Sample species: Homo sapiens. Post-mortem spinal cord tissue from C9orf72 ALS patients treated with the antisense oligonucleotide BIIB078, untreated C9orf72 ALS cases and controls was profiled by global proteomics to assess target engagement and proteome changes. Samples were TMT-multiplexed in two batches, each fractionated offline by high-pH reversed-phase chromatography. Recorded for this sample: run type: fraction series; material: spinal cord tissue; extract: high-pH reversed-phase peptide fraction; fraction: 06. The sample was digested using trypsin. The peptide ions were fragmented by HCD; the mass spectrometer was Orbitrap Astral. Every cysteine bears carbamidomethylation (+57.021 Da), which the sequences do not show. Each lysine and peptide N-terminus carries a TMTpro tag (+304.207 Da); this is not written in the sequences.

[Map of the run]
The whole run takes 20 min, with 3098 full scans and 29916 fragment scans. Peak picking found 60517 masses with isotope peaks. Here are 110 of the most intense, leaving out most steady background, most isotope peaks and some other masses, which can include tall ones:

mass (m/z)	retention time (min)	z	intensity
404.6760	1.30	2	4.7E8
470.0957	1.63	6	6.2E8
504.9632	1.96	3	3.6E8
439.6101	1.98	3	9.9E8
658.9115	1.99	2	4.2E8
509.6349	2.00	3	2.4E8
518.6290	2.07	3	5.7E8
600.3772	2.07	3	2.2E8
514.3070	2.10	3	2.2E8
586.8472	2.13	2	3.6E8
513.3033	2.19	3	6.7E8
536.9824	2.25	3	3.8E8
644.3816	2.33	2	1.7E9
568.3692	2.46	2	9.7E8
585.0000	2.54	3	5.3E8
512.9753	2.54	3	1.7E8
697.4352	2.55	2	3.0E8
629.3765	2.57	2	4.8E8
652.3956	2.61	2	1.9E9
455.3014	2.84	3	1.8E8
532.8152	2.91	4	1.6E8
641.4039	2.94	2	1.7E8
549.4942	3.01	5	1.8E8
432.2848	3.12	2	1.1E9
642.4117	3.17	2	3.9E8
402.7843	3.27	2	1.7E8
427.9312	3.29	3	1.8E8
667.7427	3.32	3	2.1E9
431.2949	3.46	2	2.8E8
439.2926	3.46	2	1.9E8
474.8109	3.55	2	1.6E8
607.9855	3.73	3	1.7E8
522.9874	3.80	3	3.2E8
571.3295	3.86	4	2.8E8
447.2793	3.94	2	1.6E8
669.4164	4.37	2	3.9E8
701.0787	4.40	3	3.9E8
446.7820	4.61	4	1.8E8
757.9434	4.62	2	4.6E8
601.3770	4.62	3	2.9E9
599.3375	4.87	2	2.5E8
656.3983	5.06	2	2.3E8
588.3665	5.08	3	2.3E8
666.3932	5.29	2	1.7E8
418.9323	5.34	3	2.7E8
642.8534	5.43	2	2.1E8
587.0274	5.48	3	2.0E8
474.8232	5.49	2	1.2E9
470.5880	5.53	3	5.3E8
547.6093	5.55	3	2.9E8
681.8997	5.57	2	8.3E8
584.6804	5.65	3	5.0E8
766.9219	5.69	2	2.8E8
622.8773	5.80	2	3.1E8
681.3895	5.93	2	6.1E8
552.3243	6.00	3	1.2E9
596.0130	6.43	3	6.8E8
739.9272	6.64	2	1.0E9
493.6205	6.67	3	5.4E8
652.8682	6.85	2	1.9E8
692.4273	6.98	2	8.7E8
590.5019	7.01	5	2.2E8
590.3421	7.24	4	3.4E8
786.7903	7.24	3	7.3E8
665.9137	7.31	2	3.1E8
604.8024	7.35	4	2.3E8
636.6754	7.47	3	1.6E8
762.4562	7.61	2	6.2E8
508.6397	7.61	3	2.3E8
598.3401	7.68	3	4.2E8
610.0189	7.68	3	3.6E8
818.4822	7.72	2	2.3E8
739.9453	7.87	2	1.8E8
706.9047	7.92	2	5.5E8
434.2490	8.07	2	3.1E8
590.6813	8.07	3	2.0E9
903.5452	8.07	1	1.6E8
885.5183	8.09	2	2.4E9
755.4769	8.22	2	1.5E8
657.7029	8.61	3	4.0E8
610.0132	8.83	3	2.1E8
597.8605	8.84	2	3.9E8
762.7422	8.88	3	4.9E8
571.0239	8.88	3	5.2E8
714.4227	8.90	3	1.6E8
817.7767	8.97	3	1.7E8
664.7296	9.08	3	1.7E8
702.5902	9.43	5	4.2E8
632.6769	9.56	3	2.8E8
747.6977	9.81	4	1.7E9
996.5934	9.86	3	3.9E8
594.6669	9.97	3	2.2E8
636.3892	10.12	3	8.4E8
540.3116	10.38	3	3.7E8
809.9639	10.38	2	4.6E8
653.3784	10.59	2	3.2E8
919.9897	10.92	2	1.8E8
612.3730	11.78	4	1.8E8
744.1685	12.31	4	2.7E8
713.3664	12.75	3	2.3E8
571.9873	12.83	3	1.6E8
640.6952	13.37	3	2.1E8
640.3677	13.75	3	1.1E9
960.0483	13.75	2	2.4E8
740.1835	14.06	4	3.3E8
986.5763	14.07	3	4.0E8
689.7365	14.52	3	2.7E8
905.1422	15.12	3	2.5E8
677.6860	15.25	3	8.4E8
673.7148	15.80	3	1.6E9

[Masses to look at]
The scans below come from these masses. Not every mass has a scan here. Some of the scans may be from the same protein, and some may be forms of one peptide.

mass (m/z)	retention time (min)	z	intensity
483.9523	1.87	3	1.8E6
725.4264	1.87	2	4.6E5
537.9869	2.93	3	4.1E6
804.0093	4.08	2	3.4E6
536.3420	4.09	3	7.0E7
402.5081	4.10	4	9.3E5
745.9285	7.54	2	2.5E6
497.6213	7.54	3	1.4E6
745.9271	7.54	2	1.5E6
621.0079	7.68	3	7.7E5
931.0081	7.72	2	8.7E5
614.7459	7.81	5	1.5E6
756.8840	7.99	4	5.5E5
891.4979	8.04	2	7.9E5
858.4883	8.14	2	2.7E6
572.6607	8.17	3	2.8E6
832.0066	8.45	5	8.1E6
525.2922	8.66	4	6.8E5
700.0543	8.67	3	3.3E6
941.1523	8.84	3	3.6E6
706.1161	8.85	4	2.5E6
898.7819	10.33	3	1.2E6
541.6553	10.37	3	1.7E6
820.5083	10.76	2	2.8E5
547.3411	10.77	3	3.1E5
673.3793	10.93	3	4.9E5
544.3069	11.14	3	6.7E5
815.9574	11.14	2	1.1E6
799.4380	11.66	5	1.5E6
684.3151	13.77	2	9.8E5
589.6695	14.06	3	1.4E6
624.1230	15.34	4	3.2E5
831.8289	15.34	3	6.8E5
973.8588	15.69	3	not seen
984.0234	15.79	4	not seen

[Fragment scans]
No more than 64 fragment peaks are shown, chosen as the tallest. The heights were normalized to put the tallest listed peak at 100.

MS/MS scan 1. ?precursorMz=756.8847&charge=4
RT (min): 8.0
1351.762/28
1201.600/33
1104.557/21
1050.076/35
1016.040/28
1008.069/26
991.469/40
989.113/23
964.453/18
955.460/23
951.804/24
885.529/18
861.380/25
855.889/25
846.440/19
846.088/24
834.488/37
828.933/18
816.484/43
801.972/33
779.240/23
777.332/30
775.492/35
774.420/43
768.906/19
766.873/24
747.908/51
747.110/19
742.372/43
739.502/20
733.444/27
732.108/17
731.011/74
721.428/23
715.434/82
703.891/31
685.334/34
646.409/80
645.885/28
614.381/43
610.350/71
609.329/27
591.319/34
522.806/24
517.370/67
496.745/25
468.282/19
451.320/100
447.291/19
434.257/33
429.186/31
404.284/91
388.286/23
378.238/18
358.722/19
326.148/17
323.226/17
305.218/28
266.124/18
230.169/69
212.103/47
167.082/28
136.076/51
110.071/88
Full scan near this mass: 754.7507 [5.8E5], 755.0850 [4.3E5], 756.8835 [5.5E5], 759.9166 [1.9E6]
Plausible peptides:
* VLESTPNNGYLYHQIGCCYK - 99%
From: Interferon-induced protein with tetratricopeptide repeats 3 (IFIT3, O14879)
Peak labels:
110.071,imm. H
136.076,imm. Y
212.103,int PN
266.124,int HQ
305.218,tag ion
326.148,int PNN
404.284,b1
429.186,int YHQ
451.320,y1
517.370,b2
614.381,y2
646.409,b3
685.334,y8 2+
715.434,b4-H2O
731.011,y15 3+
733.444,b4
766.873,y9 2+
774.420,y3
816.484,b5-H2O
834.488,b5
991.469,y5
1104.557,y6

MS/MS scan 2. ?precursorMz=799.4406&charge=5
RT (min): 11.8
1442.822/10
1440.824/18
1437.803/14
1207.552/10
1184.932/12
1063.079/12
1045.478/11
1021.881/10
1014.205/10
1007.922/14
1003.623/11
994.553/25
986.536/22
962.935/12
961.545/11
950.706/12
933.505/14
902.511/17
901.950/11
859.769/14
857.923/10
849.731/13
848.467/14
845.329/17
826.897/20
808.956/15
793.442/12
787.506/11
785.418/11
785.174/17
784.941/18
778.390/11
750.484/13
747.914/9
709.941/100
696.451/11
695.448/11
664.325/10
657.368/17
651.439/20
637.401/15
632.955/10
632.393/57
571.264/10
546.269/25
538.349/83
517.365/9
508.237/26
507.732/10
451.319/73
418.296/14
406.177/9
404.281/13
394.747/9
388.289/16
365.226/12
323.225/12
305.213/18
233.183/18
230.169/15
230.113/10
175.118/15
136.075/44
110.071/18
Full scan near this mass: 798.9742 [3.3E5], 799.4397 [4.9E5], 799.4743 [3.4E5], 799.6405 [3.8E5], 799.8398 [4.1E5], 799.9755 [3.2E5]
Plausible peptides:
* VIDPVTGKPCAGTTYLESPLSSETTQLSK at M+1 - 90%
From: Small ribosomal subunit protein uS17m (MRPS17, Q9Y2R5)
Peak labels:
136.075,imm. Y
230.113,int AGT
305.213,tag ion
404.281,b1
451.319,y1
517.365,b2
538.349,y2
632.393,b3
651.439,y3
709.941,b8 2+
747.914,y11 2+
902.511,b12 2+
994.553,b14-H2O 2+
1021.881,y23 3+

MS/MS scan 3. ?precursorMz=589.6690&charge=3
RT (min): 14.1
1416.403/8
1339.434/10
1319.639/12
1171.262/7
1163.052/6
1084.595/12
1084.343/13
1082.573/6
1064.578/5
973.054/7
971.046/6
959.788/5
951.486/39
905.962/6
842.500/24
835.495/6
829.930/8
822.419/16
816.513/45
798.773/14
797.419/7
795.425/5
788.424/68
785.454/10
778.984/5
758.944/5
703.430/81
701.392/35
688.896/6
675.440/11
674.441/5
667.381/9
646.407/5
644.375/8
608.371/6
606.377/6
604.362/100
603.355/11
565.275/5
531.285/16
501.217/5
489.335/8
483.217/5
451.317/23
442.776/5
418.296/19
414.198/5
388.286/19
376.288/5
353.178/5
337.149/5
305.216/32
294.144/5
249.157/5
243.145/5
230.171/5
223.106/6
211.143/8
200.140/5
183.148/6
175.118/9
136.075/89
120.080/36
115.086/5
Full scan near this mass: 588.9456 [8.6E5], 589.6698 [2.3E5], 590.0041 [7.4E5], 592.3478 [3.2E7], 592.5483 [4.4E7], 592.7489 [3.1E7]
Plausible peptides:
* LADVLYSGLENIR - 99%
From: Laminin subunit alpha-1 (LAMA1, P25391)
Peak labels:
136.075,imm. Y
175.118,y1
305.216,tag ion
414.198,int GLEN
418.296,b1
489.335,b2
531.285,y4
604.362,b3
644.375,y5
701.392,y6
703.430,b4
788.424,y7
816.513,b5
951.486,y8
1064.578,y9

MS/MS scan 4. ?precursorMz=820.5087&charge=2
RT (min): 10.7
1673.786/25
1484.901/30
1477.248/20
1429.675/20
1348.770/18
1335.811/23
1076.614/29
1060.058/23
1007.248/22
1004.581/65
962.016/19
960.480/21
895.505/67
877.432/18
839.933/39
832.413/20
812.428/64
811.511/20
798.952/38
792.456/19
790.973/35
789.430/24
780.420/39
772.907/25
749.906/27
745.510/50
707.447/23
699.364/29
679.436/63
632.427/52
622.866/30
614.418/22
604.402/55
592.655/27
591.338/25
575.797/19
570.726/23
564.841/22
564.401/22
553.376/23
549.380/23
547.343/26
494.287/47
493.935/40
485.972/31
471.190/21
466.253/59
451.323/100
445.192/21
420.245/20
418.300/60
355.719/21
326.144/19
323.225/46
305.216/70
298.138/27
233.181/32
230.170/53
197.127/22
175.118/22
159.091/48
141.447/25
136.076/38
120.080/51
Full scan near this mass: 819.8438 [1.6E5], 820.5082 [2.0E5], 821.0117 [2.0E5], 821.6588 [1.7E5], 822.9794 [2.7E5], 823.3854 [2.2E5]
Plausible peptides:
* LTLISEDIK - 99%
From: Tyrosine-protein phosphatase non-receptor type 1 (PTPN1, P18031)
Peak labels:
305.216,tag ion
418.300,b1
445.192,int ISED
451.323,y1
564.401,y2
614.418,b3-H2O
632.427,b3
679.436,y3
745.510,b4
811.511,parent-H2O 2+
895.505,y5
1076.614,b7

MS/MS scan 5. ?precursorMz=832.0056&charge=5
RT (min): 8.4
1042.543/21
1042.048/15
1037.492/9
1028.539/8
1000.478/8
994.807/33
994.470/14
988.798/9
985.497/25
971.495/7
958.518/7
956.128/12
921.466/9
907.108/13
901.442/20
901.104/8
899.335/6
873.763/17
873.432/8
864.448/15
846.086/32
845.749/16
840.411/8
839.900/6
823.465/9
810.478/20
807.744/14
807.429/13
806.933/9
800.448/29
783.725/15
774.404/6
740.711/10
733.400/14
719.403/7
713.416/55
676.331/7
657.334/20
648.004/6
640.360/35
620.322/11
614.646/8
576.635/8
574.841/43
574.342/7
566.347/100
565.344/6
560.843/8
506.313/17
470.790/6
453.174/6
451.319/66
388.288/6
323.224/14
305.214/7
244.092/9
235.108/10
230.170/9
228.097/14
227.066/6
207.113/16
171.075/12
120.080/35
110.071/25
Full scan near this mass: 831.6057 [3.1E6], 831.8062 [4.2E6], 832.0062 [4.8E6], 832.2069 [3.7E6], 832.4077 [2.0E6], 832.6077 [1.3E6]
Plausible peptides: no reliable match

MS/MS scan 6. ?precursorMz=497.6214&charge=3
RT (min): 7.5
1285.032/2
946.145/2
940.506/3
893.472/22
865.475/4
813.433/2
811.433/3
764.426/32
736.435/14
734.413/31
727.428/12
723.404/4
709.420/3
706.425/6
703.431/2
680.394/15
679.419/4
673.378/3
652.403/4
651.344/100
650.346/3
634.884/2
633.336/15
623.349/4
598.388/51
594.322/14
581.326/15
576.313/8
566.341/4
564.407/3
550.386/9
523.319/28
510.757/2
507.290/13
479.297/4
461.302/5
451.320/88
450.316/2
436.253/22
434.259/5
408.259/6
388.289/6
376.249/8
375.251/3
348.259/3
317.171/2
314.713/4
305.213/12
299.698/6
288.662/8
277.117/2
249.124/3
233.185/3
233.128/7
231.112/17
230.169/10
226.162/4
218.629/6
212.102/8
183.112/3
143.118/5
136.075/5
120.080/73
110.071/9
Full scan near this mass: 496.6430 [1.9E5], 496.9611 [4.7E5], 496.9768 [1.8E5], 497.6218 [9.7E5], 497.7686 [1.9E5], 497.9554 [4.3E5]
Plausible peptides:
* MASGLEFK - 99%
From: Thromboxane-A synthase (TBXAS1, P24557)
Peak labels:
120.080,imm. F
226.162,y1 2+
249.124,int EF-CO
277.117,int EF
299.698,y2 2+
305.213,tag ion
408.259,a1
436.253,b1
451.320,y1
479.297,a2
507.290,b2
576.313,b3-H2O
594.322,b3
598.388,y2
623.349,a4
633.336,b4-H2O
651.344,b4
709.420,y3-H2O
727.428,y3
736.435,a5
764.426,b5
865.475,a6
893.472,b6

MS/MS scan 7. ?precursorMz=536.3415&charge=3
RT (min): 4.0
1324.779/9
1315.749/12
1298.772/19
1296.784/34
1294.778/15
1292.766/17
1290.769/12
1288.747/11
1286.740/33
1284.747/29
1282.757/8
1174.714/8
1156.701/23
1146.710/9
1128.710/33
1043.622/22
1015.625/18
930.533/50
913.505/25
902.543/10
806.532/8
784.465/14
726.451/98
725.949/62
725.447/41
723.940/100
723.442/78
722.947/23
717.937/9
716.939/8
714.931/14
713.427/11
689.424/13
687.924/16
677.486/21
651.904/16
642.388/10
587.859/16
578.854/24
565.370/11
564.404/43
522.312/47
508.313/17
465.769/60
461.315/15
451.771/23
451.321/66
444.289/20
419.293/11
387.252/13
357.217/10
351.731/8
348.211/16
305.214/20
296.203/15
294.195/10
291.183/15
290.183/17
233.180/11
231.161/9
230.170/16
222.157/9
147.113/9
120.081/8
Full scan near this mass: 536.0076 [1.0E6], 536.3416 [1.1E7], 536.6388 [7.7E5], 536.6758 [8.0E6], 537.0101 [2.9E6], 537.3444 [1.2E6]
Plausible peptides:
* RPTAAELLK - 99%
From: STE20/SPS1-related proline-alanine-rich protein kinase (STK39, Q9UEW8)
Peak labels:
231.161,b1 2+
305.214,tag ion
357.217,b4-NH3 2+
451.321,y1
461.315,b1
465.769,b6 2+
522.312,b7 2+
564.404,y2
578.854,b8 2+
642.388,b3-NH3
677.486,y3
713.427,b4-NH3
784.465,b5-NH3
806.532,y4
902.543,a6
913.505,b6-NH3
930.533,b6
1015.625,a7
1043.622,b7
1128.710,a8
1146.710,y8
1156.701,b8

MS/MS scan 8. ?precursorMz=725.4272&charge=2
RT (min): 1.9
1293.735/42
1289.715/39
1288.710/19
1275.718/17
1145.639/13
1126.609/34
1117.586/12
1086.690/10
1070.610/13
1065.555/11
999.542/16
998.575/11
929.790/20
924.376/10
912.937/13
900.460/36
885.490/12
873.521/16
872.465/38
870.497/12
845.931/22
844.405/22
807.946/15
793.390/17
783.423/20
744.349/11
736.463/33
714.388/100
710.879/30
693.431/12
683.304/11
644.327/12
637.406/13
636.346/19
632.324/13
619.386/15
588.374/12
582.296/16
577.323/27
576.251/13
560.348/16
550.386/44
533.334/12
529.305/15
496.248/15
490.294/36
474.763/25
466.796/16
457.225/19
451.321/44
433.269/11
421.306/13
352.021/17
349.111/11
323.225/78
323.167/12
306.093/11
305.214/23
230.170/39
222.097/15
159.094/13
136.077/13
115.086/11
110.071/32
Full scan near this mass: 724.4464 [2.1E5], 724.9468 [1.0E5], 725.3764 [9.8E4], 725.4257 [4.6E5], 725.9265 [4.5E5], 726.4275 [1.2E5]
Plausible peptides:
* GQSHWVK - 95%
From: Nucleoporin SEH1 (SEH1L, Q96EE3)
Peak labels:
110.071,imm. H
159.094,imm. W
305.214,tag ion
451.321,y1
490.294,b2
550.386,y2
577.323,b3
714.388,b4
736.463,y3
872.465,a5
873.521,y4
900.460,b5
999.542,b6
1070.610,y6-H2O

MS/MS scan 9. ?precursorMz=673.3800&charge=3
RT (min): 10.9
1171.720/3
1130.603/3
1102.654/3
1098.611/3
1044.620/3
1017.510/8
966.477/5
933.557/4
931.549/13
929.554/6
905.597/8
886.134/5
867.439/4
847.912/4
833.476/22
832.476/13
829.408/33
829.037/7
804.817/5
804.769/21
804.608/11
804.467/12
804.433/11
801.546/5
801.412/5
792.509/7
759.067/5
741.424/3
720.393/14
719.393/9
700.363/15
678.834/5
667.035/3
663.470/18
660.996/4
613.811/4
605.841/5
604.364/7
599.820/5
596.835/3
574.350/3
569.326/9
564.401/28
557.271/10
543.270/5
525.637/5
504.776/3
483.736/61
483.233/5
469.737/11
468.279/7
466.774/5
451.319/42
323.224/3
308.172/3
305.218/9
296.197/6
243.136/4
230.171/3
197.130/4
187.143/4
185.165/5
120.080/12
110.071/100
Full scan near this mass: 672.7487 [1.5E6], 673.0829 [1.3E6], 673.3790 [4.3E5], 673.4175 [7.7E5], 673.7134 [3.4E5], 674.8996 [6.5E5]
Plausible peptides:
* YTMEHFIEVIK - 99%
From: Kelch-like protein 4 (KLHL4, Q9C0H6)
Peak labels:
110.071,imm. H
120.080,imm. F
243.136,int IE
451.319,y1
468.279,b1
483.736,b5 2+
557.271,b6 2+
564.401,y2
569.326,b2
613.811,b7 2+
663.470,y3
700.363,b3
792.509,y4
801.412,a4
829.408,b4
905.597,y5
966.477,b5
1171.720,y7-H2O
Likely co-fragmented peptide: LGEDIVITAHVLK, 3+, precursor 672.75. Ions: b3 604.364, b4 719.393, b5 832.476, b7 1044.620

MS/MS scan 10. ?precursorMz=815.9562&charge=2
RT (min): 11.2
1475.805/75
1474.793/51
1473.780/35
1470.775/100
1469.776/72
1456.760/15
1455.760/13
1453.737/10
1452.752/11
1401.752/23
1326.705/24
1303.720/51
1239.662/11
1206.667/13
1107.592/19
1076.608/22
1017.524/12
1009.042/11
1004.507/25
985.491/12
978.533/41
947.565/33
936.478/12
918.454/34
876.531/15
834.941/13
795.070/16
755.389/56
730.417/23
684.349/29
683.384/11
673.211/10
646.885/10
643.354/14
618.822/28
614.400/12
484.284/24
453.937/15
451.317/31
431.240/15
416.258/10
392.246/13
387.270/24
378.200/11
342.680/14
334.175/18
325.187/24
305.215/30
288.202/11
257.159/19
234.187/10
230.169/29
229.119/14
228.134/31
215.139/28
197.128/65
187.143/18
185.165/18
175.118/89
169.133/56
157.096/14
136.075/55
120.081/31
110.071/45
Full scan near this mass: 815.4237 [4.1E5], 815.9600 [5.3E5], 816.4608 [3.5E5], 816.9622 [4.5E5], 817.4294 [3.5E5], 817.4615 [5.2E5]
Plausible peptides:
* SYEAYVLNIVR - 99%
From: Sodium/potassium-transporting ATPase subunit beta-1 (ATP1B1, P05026)
Peak labels:
136.075,imm. Y
175.118,y1
257.159,y2-NH3
305.215,tag ion
334.175,int AYV
387.270,y3
392.246,b1
484.284,y4-NH3
614.400,y5
684.349,b3
755.389,b4
876.531,y7
918.454,b5
947.565,y8
1017.524,b6
1076.608,y9
1239.662,y10

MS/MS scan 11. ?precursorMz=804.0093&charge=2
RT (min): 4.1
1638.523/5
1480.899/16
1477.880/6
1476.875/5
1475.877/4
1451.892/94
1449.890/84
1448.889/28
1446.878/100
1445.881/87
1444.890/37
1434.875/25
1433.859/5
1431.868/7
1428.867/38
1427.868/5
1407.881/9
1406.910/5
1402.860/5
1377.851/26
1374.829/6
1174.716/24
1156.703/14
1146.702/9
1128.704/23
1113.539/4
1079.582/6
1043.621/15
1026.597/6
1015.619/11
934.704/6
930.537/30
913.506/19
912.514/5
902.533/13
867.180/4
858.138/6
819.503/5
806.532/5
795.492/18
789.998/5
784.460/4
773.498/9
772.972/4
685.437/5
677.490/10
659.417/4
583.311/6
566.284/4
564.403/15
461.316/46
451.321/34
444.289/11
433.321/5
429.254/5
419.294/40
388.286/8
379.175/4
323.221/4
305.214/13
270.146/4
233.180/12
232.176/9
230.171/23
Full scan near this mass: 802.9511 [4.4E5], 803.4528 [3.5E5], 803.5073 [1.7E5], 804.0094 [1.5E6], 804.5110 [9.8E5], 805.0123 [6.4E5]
Same neutral mass as scan 7, in a different charge state and at about the same time. Shared peaks include that scan's b6, b7, b8, y1, y2, y3, y4 and y8.
Plausible peptides:
* RPTAAELLK - 99%
From: STE20/SPS1-related proline-alanine-rich protein kinase (STK39, Q9UEW8)
Peak labels:
270.146,int PTA
305.214,tag ion
433.321,a1
451.321,y1
461.316,b1
564.403,y2
583.311,int PTAAEL
659.417,b3
677.490,y3
784.460,b5-NH3
795.492,parent-NH3 2+
806.532,y4
913.506,b6-NH3
930.537,b6
1015.619,a7
1026.597,b7-NH3
1043.621,b7
1128.704,y8-H2O
1146.702,y8
1156.703,b8

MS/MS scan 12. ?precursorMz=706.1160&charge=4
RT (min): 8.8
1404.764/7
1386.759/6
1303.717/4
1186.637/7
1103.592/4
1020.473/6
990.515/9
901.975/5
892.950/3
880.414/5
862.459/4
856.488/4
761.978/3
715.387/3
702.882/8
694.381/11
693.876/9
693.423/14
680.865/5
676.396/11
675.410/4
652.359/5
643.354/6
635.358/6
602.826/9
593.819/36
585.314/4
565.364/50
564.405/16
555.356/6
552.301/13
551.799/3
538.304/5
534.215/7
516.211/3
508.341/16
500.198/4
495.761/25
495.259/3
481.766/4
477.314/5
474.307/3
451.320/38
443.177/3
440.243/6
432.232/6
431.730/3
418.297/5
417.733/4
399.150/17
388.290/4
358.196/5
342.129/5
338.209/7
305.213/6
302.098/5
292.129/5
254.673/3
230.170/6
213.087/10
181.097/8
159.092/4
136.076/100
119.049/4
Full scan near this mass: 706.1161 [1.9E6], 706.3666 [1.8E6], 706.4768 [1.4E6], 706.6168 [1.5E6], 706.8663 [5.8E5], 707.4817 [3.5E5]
Plausible peptides:
* LHCFQLTVTPDEGYYQGGK - 99%
From: NEDD8-conjugating enzyme UBE2F (UBE2F, Q969M7)
Peak labels:
136.076,imm. Y
213.087,int PD
254.673,y2 2+
292.129,int YQ
302.098,int DEG
305.213,tag ion
342.129,int PDE
358.196,b3 2+
399.150,int PDEG
418.297,b1
431.730,b4 2+
443.177,int TPDE
451.320,y1
495.761,b5 2+
508.341,y2
552.301,b6 2+
555.356,b2
565.364,y3
593.819,b7-H2O 2+
602.826,b7 2+
643.354,b8-H2O 2+
652.359,b8 2+
675.410,y4-H2O
676.396,y4-NH3
693.423,y4
693.876,b9-H2O 2+
694.381,b9-NH3 2+
702.882,b9 2+
715.387,b3
856.488,y5
862.459,b4
892.950,b13-H2O 2+
990.515,b5
1103.592,b6
1186.637,b7-H2O
1303.717,b8
1386.759,b9-H2O
1404.764,b9

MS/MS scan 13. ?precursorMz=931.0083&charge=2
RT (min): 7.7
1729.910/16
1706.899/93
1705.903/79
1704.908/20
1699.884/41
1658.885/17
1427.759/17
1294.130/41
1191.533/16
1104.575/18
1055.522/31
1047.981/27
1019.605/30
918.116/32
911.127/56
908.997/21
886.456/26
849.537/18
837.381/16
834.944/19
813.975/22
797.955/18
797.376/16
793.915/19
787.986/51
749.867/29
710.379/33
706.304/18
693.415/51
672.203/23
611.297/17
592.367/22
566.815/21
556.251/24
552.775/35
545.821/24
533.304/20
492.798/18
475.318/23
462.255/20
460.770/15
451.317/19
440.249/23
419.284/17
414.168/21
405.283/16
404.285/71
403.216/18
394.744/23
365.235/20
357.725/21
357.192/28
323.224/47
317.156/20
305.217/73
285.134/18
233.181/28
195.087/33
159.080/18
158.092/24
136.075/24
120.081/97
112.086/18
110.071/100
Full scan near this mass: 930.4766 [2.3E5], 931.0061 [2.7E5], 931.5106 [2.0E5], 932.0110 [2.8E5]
Plausible peptides:
* VSTTLNVAQAYYAR - 90%
From: Unconventional myosin-Ib (MYO1B, O43795)
Peak labels:
112.086,imm. R-NH3
136.075,imm. Y
158.092,y1-NH3
305.217,tag ion
404.285,b1
592.367,b3
693.415,b4
1019.605,b7
1055.522,y9

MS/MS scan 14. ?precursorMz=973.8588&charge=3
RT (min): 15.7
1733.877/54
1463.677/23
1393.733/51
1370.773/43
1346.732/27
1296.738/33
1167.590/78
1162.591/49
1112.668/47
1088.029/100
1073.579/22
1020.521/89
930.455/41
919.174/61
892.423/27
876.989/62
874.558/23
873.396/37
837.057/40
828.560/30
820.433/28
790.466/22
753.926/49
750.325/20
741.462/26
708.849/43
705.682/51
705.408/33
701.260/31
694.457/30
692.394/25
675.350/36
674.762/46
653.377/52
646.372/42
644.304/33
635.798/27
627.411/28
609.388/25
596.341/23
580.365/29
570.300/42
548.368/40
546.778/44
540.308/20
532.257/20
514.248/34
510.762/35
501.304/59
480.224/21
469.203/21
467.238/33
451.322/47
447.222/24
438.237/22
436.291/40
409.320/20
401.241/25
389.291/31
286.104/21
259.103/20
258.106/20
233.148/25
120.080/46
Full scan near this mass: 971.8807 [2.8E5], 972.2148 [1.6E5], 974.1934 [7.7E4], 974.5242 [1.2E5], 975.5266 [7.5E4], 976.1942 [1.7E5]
Plausible peptides:
* LTADDEAFLSANAGAILSQFEK - 80%
* something unlisted - 20%
From: Protein LZIC (LZIC, Q8WZA0), if the peptide is right
Peak labels:
120.080,imm. F
451.322,y1
580.365,y2
705.408,b4
820.433,b5
876.989,y14 2+
1020.521,b7
1167.590,b8
1296.738,y9
1733.877,b15-H2O

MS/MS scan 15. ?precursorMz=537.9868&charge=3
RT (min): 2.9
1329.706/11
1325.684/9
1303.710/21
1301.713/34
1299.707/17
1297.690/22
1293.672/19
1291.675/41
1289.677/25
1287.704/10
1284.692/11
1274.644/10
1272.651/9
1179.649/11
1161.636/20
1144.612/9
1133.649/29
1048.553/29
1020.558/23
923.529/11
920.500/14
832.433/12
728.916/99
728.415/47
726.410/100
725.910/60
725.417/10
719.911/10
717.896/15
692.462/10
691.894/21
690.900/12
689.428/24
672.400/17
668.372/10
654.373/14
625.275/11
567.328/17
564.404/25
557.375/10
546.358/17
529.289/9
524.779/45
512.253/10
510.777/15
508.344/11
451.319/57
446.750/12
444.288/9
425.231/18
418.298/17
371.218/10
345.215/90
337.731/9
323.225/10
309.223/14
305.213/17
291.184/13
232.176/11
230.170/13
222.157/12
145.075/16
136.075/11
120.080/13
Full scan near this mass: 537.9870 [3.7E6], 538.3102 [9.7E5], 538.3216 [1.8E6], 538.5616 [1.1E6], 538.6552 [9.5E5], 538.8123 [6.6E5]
Plausible peptides:
* RDLETEIK - 50%
* something unlisted - 50%
From: Nebulette (NEBL, O76041), if the peptide is right
Peak labels:
305.213,tag ion
345.215,b3 2+
451.319,y1
524.779,b6 2+
564.404,y2
567.328,y7-H2O 2+
672.400,b3-NH3
689.428,b3
923.529,y5
1020.558,a6
1048.553,b6
1133.649,y7-H2O
1144.612,b7-NH3
1161.636,b7

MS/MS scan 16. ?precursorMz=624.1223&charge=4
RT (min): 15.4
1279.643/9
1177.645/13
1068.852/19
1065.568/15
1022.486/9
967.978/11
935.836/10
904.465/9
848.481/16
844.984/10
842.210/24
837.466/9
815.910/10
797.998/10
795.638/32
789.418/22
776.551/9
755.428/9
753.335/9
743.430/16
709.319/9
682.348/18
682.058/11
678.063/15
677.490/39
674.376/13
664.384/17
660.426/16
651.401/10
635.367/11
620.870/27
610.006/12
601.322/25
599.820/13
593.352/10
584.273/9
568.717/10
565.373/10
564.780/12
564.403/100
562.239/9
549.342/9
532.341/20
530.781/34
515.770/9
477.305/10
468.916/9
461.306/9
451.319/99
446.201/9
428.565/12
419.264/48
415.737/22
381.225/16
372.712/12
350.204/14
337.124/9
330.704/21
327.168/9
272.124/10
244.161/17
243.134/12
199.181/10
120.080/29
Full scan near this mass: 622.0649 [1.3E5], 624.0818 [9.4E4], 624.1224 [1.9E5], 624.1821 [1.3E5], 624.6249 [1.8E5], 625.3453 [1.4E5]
Plausible peptides:
* NLQTSTEVGLIEQVLLK - 99%
From: Neurobeachin (NBEA, Q8NFP9)
Peak labels:
451.319,y1
532.341,b2
564.403,y2
677.490,y3
743.430,b4-H2O
776.551,y4
848.481,b5
1177.645,b8

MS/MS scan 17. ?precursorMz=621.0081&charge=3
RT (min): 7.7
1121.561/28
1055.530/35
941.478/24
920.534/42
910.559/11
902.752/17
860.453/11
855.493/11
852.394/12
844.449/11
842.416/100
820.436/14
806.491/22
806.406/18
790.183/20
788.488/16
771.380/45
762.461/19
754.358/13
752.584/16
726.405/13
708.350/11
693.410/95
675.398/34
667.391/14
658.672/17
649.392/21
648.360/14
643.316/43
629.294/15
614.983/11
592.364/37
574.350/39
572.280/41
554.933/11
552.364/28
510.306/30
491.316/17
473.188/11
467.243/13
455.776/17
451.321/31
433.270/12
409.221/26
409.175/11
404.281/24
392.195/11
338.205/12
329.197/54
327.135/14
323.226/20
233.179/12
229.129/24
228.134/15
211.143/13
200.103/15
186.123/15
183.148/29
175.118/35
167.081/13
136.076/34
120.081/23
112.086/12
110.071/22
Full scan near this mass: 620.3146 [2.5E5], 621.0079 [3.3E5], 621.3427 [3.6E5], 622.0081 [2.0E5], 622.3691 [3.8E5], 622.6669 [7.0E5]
The same neutral mass as scan 13, in a different charge state and at about the same time. Shared peaks include scan 13's b1, b3, b4 and y9.
Plausible peptides:
* VSTTLNVAQAYYAR - 99%
From: Unconventional myosin-Ib (MYO1B, O43795)
Peak labels:
112.086,imm. R-NH3
136.076,imm. Y
175.118,y1
200.103,int AQ
228.134,int LN
229.129,y2-NH3
327.135,int YY
392.195,y3-NH3
404.281,b1
409.221,y3
491.316,b2
572.280,y4
574.350,b3-H2O
592.364,b3
643.316,y5
675.398,b4-H2O
693.410,b4
754.358,y6-NH3
771.380,y6
788.488,b5-H2O
806.491,b5
842.416,y7
920.534,b6
941.478,y8
1055.530,y9

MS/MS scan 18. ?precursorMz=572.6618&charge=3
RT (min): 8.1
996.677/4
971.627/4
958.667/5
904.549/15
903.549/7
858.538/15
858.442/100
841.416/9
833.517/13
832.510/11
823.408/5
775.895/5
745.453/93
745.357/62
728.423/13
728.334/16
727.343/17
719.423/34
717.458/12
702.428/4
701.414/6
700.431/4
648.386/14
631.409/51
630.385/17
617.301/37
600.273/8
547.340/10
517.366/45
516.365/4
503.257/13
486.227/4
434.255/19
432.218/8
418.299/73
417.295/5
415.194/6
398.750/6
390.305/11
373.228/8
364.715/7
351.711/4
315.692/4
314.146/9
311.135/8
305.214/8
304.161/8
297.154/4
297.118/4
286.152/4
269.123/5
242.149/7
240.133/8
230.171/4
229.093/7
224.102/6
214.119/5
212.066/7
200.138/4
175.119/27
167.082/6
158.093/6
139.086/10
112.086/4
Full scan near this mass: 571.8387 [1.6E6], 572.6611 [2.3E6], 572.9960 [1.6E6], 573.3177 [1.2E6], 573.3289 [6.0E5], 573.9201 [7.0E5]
Plausible peptides:
* LVNNILQNAQER - 99%
From: SNARE-associated protein Snapin (SNAPIN, O95295)
Peak labels:
112.086,imm. R-NH3
158.093,y1-NH3
175.119,y1
214.119,int VN
229.093,int NN
242.149,int LQ
286.152,y2-H2O
304.161,y2
305.214,tag ion
314.146,int QNA
390.305,a1
415.194,y3-NH3
418.299,b1
432.218,y3
486.227,y4-NH3
503.257,y4
517.366,b2
600.273,y5-NH3
617.301,y5
631.409,b3
717.458,a4
727.343,y6-H2O
728.334,y6-NH3
728.423,b4-NH3
745.357,y6
745.453,b4
841.416,y7-NH3
858.442,y7
858.538,b5
971.627,b6

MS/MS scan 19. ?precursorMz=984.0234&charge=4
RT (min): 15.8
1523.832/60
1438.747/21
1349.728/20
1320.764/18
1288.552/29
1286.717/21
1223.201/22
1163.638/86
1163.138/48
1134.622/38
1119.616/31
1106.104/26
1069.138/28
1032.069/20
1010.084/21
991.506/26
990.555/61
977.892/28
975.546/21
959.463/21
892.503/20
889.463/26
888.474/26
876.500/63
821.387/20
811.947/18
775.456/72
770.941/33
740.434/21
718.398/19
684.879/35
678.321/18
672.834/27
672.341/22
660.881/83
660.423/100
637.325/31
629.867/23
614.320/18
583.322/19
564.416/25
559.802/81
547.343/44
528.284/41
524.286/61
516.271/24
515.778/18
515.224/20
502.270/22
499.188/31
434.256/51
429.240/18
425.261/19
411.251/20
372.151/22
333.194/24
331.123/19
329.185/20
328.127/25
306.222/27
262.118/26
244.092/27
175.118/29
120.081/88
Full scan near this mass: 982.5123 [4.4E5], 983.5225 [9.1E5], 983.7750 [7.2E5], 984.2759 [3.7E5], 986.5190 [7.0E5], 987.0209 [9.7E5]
Plausible peptides:
* EIIDTNGAGDAFVGGFLSQLVSDKPLTECIR at M+2 - 90%
From: Adenosine kinase (ADK, P55263)
Peak labels:
120.081,imm. F
175.118,y1
244.092,int AGD
262.118,int GGF
329.185,int LSQ
331.123,int DTN
434.256,b1
547.343,b2
660.423,b3
660.881,y8 2+
678.321,y5
718.398,y9 2+
775.456,b4
876.500,b5
888.474,y7
975.546,y14 2+
990.555,b6
1032.069,y15 2+
1320.764,y8

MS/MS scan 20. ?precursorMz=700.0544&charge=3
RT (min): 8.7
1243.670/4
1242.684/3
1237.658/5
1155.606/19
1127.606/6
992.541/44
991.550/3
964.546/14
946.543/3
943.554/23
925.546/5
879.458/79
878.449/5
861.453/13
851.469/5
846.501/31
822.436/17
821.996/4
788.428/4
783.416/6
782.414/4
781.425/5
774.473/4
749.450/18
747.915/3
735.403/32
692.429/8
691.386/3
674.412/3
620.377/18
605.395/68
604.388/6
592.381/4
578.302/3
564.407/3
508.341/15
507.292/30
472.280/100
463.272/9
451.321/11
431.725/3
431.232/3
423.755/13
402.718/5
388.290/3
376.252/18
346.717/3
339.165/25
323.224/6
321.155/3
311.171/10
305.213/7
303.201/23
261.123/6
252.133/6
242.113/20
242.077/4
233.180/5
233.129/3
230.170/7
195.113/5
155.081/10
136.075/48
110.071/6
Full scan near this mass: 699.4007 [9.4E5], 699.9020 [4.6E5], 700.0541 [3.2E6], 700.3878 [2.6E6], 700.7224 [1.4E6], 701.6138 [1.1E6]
Plausible peptides:
* AMLDSGIYPPGSPGK - 99%
From: SNARE-associated protein Snapin (SNAPIN, O95295)
Peak labels:
136.075,imm. Y
155.081,int PG
195.113,int PP
233.129,int YP-CO
242.113,int PGS
252.133,int PPG
261.123,int YP
303.201,y3 2+
305.213,tag ion
339.165,int PPGS
346.717,y4 2+
376.252,b1
423.755,y6 2+
431.232,int GIYP
451.321,y1
463.272,y7-H2O 2+
472.280,y7 2+
507.292,b2
508.341,y2
592.381,a3
605.395,y3
620.377,b3
674.412,y4-H2O
692.429,y4
735.403,b4
749.450,y5
822.436,b5
846.501,y6
851.469,a6
861.453,b6-H2O
879.458,b6
925.546,y7-H2O
943.554,y7
964.546,a7
992.541,b7
1127.606,a8
1155.606,b8

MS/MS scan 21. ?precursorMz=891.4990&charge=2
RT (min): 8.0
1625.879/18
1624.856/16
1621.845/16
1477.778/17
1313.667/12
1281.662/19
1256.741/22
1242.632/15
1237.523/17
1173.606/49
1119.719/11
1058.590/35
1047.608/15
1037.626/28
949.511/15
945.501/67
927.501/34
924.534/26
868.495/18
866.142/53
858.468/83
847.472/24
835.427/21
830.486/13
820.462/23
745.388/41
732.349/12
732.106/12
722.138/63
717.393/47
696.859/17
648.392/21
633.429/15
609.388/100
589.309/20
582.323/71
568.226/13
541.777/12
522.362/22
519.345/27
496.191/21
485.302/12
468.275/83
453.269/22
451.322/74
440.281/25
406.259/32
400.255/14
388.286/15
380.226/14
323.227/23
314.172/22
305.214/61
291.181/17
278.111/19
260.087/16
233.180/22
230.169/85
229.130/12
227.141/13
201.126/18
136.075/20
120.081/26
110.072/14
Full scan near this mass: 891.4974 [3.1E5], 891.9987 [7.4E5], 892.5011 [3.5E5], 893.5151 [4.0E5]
Plausible peptides:
* YNYLSLDSAK - 99%
From: Unconventional myosin-Ib (MYO1B, O43795)
Peak labels:
136.075,imm. Y
201.126,int LS
305.214,tag ion
440.281,a1
451.322,y1
468.275,b1
522.362,y2
582.323,b2
609.388,y3
717.393,a3
745.388,b3
820.462,y5-NH3
858.468,b4
924.534,y6
927.501,b5-H2O
945.501,b5
1037.626,y7
1058.590,b6
1173.606,b7
1242.632,b8-H2O
1313.667,b9-H2O

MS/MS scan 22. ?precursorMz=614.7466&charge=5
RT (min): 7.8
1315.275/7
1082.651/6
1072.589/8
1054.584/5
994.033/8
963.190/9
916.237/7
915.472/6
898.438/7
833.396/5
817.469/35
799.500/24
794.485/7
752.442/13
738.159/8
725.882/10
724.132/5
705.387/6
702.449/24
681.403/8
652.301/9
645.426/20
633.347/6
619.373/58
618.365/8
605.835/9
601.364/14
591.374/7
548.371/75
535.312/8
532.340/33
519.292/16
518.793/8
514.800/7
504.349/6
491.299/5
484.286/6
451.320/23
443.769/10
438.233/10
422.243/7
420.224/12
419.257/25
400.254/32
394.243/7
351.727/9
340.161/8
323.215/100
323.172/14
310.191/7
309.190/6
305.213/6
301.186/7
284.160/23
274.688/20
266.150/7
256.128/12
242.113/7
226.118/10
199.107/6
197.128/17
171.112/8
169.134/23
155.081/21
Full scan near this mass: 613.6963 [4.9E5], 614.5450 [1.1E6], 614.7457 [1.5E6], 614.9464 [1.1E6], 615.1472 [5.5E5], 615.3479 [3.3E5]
Plausible peptides:
* NLSPTPASPNQGPPPQVPVSPGPPK at M+1 - 99%
From: Endoplasmic reticulum junction formation protein lunapark (LNPK, Q9C0E8)
Peak labels:
155.081,int GP
169.134,int VP-CO
171.112,int PT-CO
197.128,int VP
199.107,int PT
226.118,int PQ
242.113,int SPG
256.128,int PAS
266.150,int PVS-H2O
274.688,y2 2+
284.160,int PVS
305.213,tag ion
323.172,int PPQ
323.215,y3 2+
340.161,int PNQ
351.727,y4 2+
400.254,y5 2+
419.257,b1
420.224,int PPPQ
438.233,int PVSPG
443.769,y6 2+
451.320,y1
504.349,a2
519.292,int PPPQV
532.340,b2
548.371,y2
601.364,b3-H2O
618.365,int PPQVPV
619.373,b3
645.426,y3
702.449,y4
752.442,y12 2+
799.500,y5
817.469,b5
1054.584,b8-H2O
1072.589,b8
1082.651,y8

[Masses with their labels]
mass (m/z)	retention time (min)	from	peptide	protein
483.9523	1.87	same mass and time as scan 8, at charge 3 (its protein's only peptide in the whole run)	GQSHWVK	SEH1L (rests on one peptide)
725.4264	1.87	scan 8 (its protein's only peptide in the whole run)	GQSHWVK	SEH1L (rests on one peptide)
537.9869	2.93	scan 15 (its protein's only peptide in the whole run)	RDLETEIK (only a guess)	NEBL, if the peptide is right (rests on one peptide)
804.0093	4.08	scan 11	RPTAAELLK	STK39
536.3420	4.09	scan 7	RPTAAELLK	STK39
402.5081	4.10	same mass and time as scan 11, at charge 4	RPTAAELLK	STK39
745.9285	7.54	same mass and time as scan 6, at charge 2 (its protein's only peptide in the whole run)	MASGLEFK	TBXAS1 (rests on one peptide)
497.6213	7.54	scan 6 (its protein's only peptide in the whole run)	MASGLEFK	TBXAS1 (rests on one peptide)
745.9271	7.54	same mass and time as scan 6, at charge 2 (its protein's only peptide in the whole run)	MASGLEFK	TBXAS1 (rests on one peptide)
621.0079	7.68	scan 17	VSTTLNVAQAYYAR	MYO1B
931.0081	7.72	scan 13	VSTTLNVAQAYYAR	MYO1B
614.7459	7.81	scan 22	NLSPTPASPNQGPPPQVPVSPGPPK at M+1	LNPK
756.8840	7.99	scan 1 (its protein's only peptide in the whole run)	VLESTPNNGYLYHQIGCCYK	IFIT3 (rests on one peptide)
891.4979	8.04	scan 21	YNYLSLDSAK	MYO1B
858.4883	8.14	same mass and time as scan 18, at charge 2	LVNNILQNAQER	SNAPIN
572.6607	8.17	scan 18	LVNNILQNAQER	SNAPIN
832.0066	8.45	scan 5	no label	-
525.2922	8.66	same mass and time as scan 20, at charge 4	AMLDSGIYPPGSPGK	SNAPIN
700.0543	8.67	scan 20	AMLDSGIYPPGSPGK	SNAPIN
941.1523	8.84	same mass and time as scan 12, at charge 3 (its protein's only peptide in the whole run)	LHCFQLTVTPDEGYYQGGK	UBE2F (rests on one peptide)
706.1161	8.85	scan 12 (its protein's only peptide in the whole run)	LHCFQLTVTPDEGYYQGGK	UBE2F (rests on one peptide)
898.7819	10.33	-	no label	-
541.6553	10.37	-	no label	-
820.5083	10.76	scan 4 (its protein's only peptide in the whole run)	LTLISEDIK	PTPN1 (rests on one peptide)
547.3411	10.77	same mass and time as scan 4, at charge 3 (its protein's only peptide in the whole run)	LTLISEDIK	PTPN1 (rests on one peptide)
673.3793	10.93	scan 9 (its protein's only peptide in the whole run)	YTMEHFIEVIK	KLHL4 (rests on one peptide)
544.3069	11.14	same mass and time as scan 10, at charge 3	SYEAYVLNIVR	ATP1B1
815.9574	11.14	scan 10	SYEAYVLNIVR	ATP1B1
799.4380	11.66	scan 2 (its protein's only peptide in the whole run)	VIDPVTGKPCAGTTYLESPLSSETTQLSK at M+1	MRPS17 (rests on one peptide)
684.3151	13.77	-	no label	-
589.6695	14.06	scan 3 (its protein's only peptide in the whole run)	LADVLYSGLENIR	LAMA1 (rests on one peptide)
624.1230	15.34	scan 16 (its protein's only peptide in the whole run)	NLQTSTEVGLIEQVLLK	NBEA (rests on one peptide)
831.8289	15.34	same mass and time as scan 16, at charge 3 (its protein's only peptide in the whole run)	NLQTSTEVGLIEQVLLK	NBEA (rests on one peptide)
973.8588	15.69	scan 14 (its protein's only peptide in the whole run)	LTADDEAFLSANAGAILSQFEK (uncertain)	LZIC, if the peptide is right (rests on one peptide)
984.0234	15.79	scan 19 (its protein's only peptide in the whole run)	EIIDTNGAGDAFVGGFLSQLVSDKPLTECIR at M+2	ADK (rests on one peptide)

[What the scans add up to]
- Scans 13, 17 and 21: 2 peptides of Unconventional myosin-Ib (MYO1B, O43795). These scans cover residues 232-241 and 336-349 of its 1136 residues.
- Scans 18 and 20: 2 peptides of SNARE-associated protein Snapin (SNAPIN, O95295). These scans cover residues 94-105 and 122-136 of its 136 residues.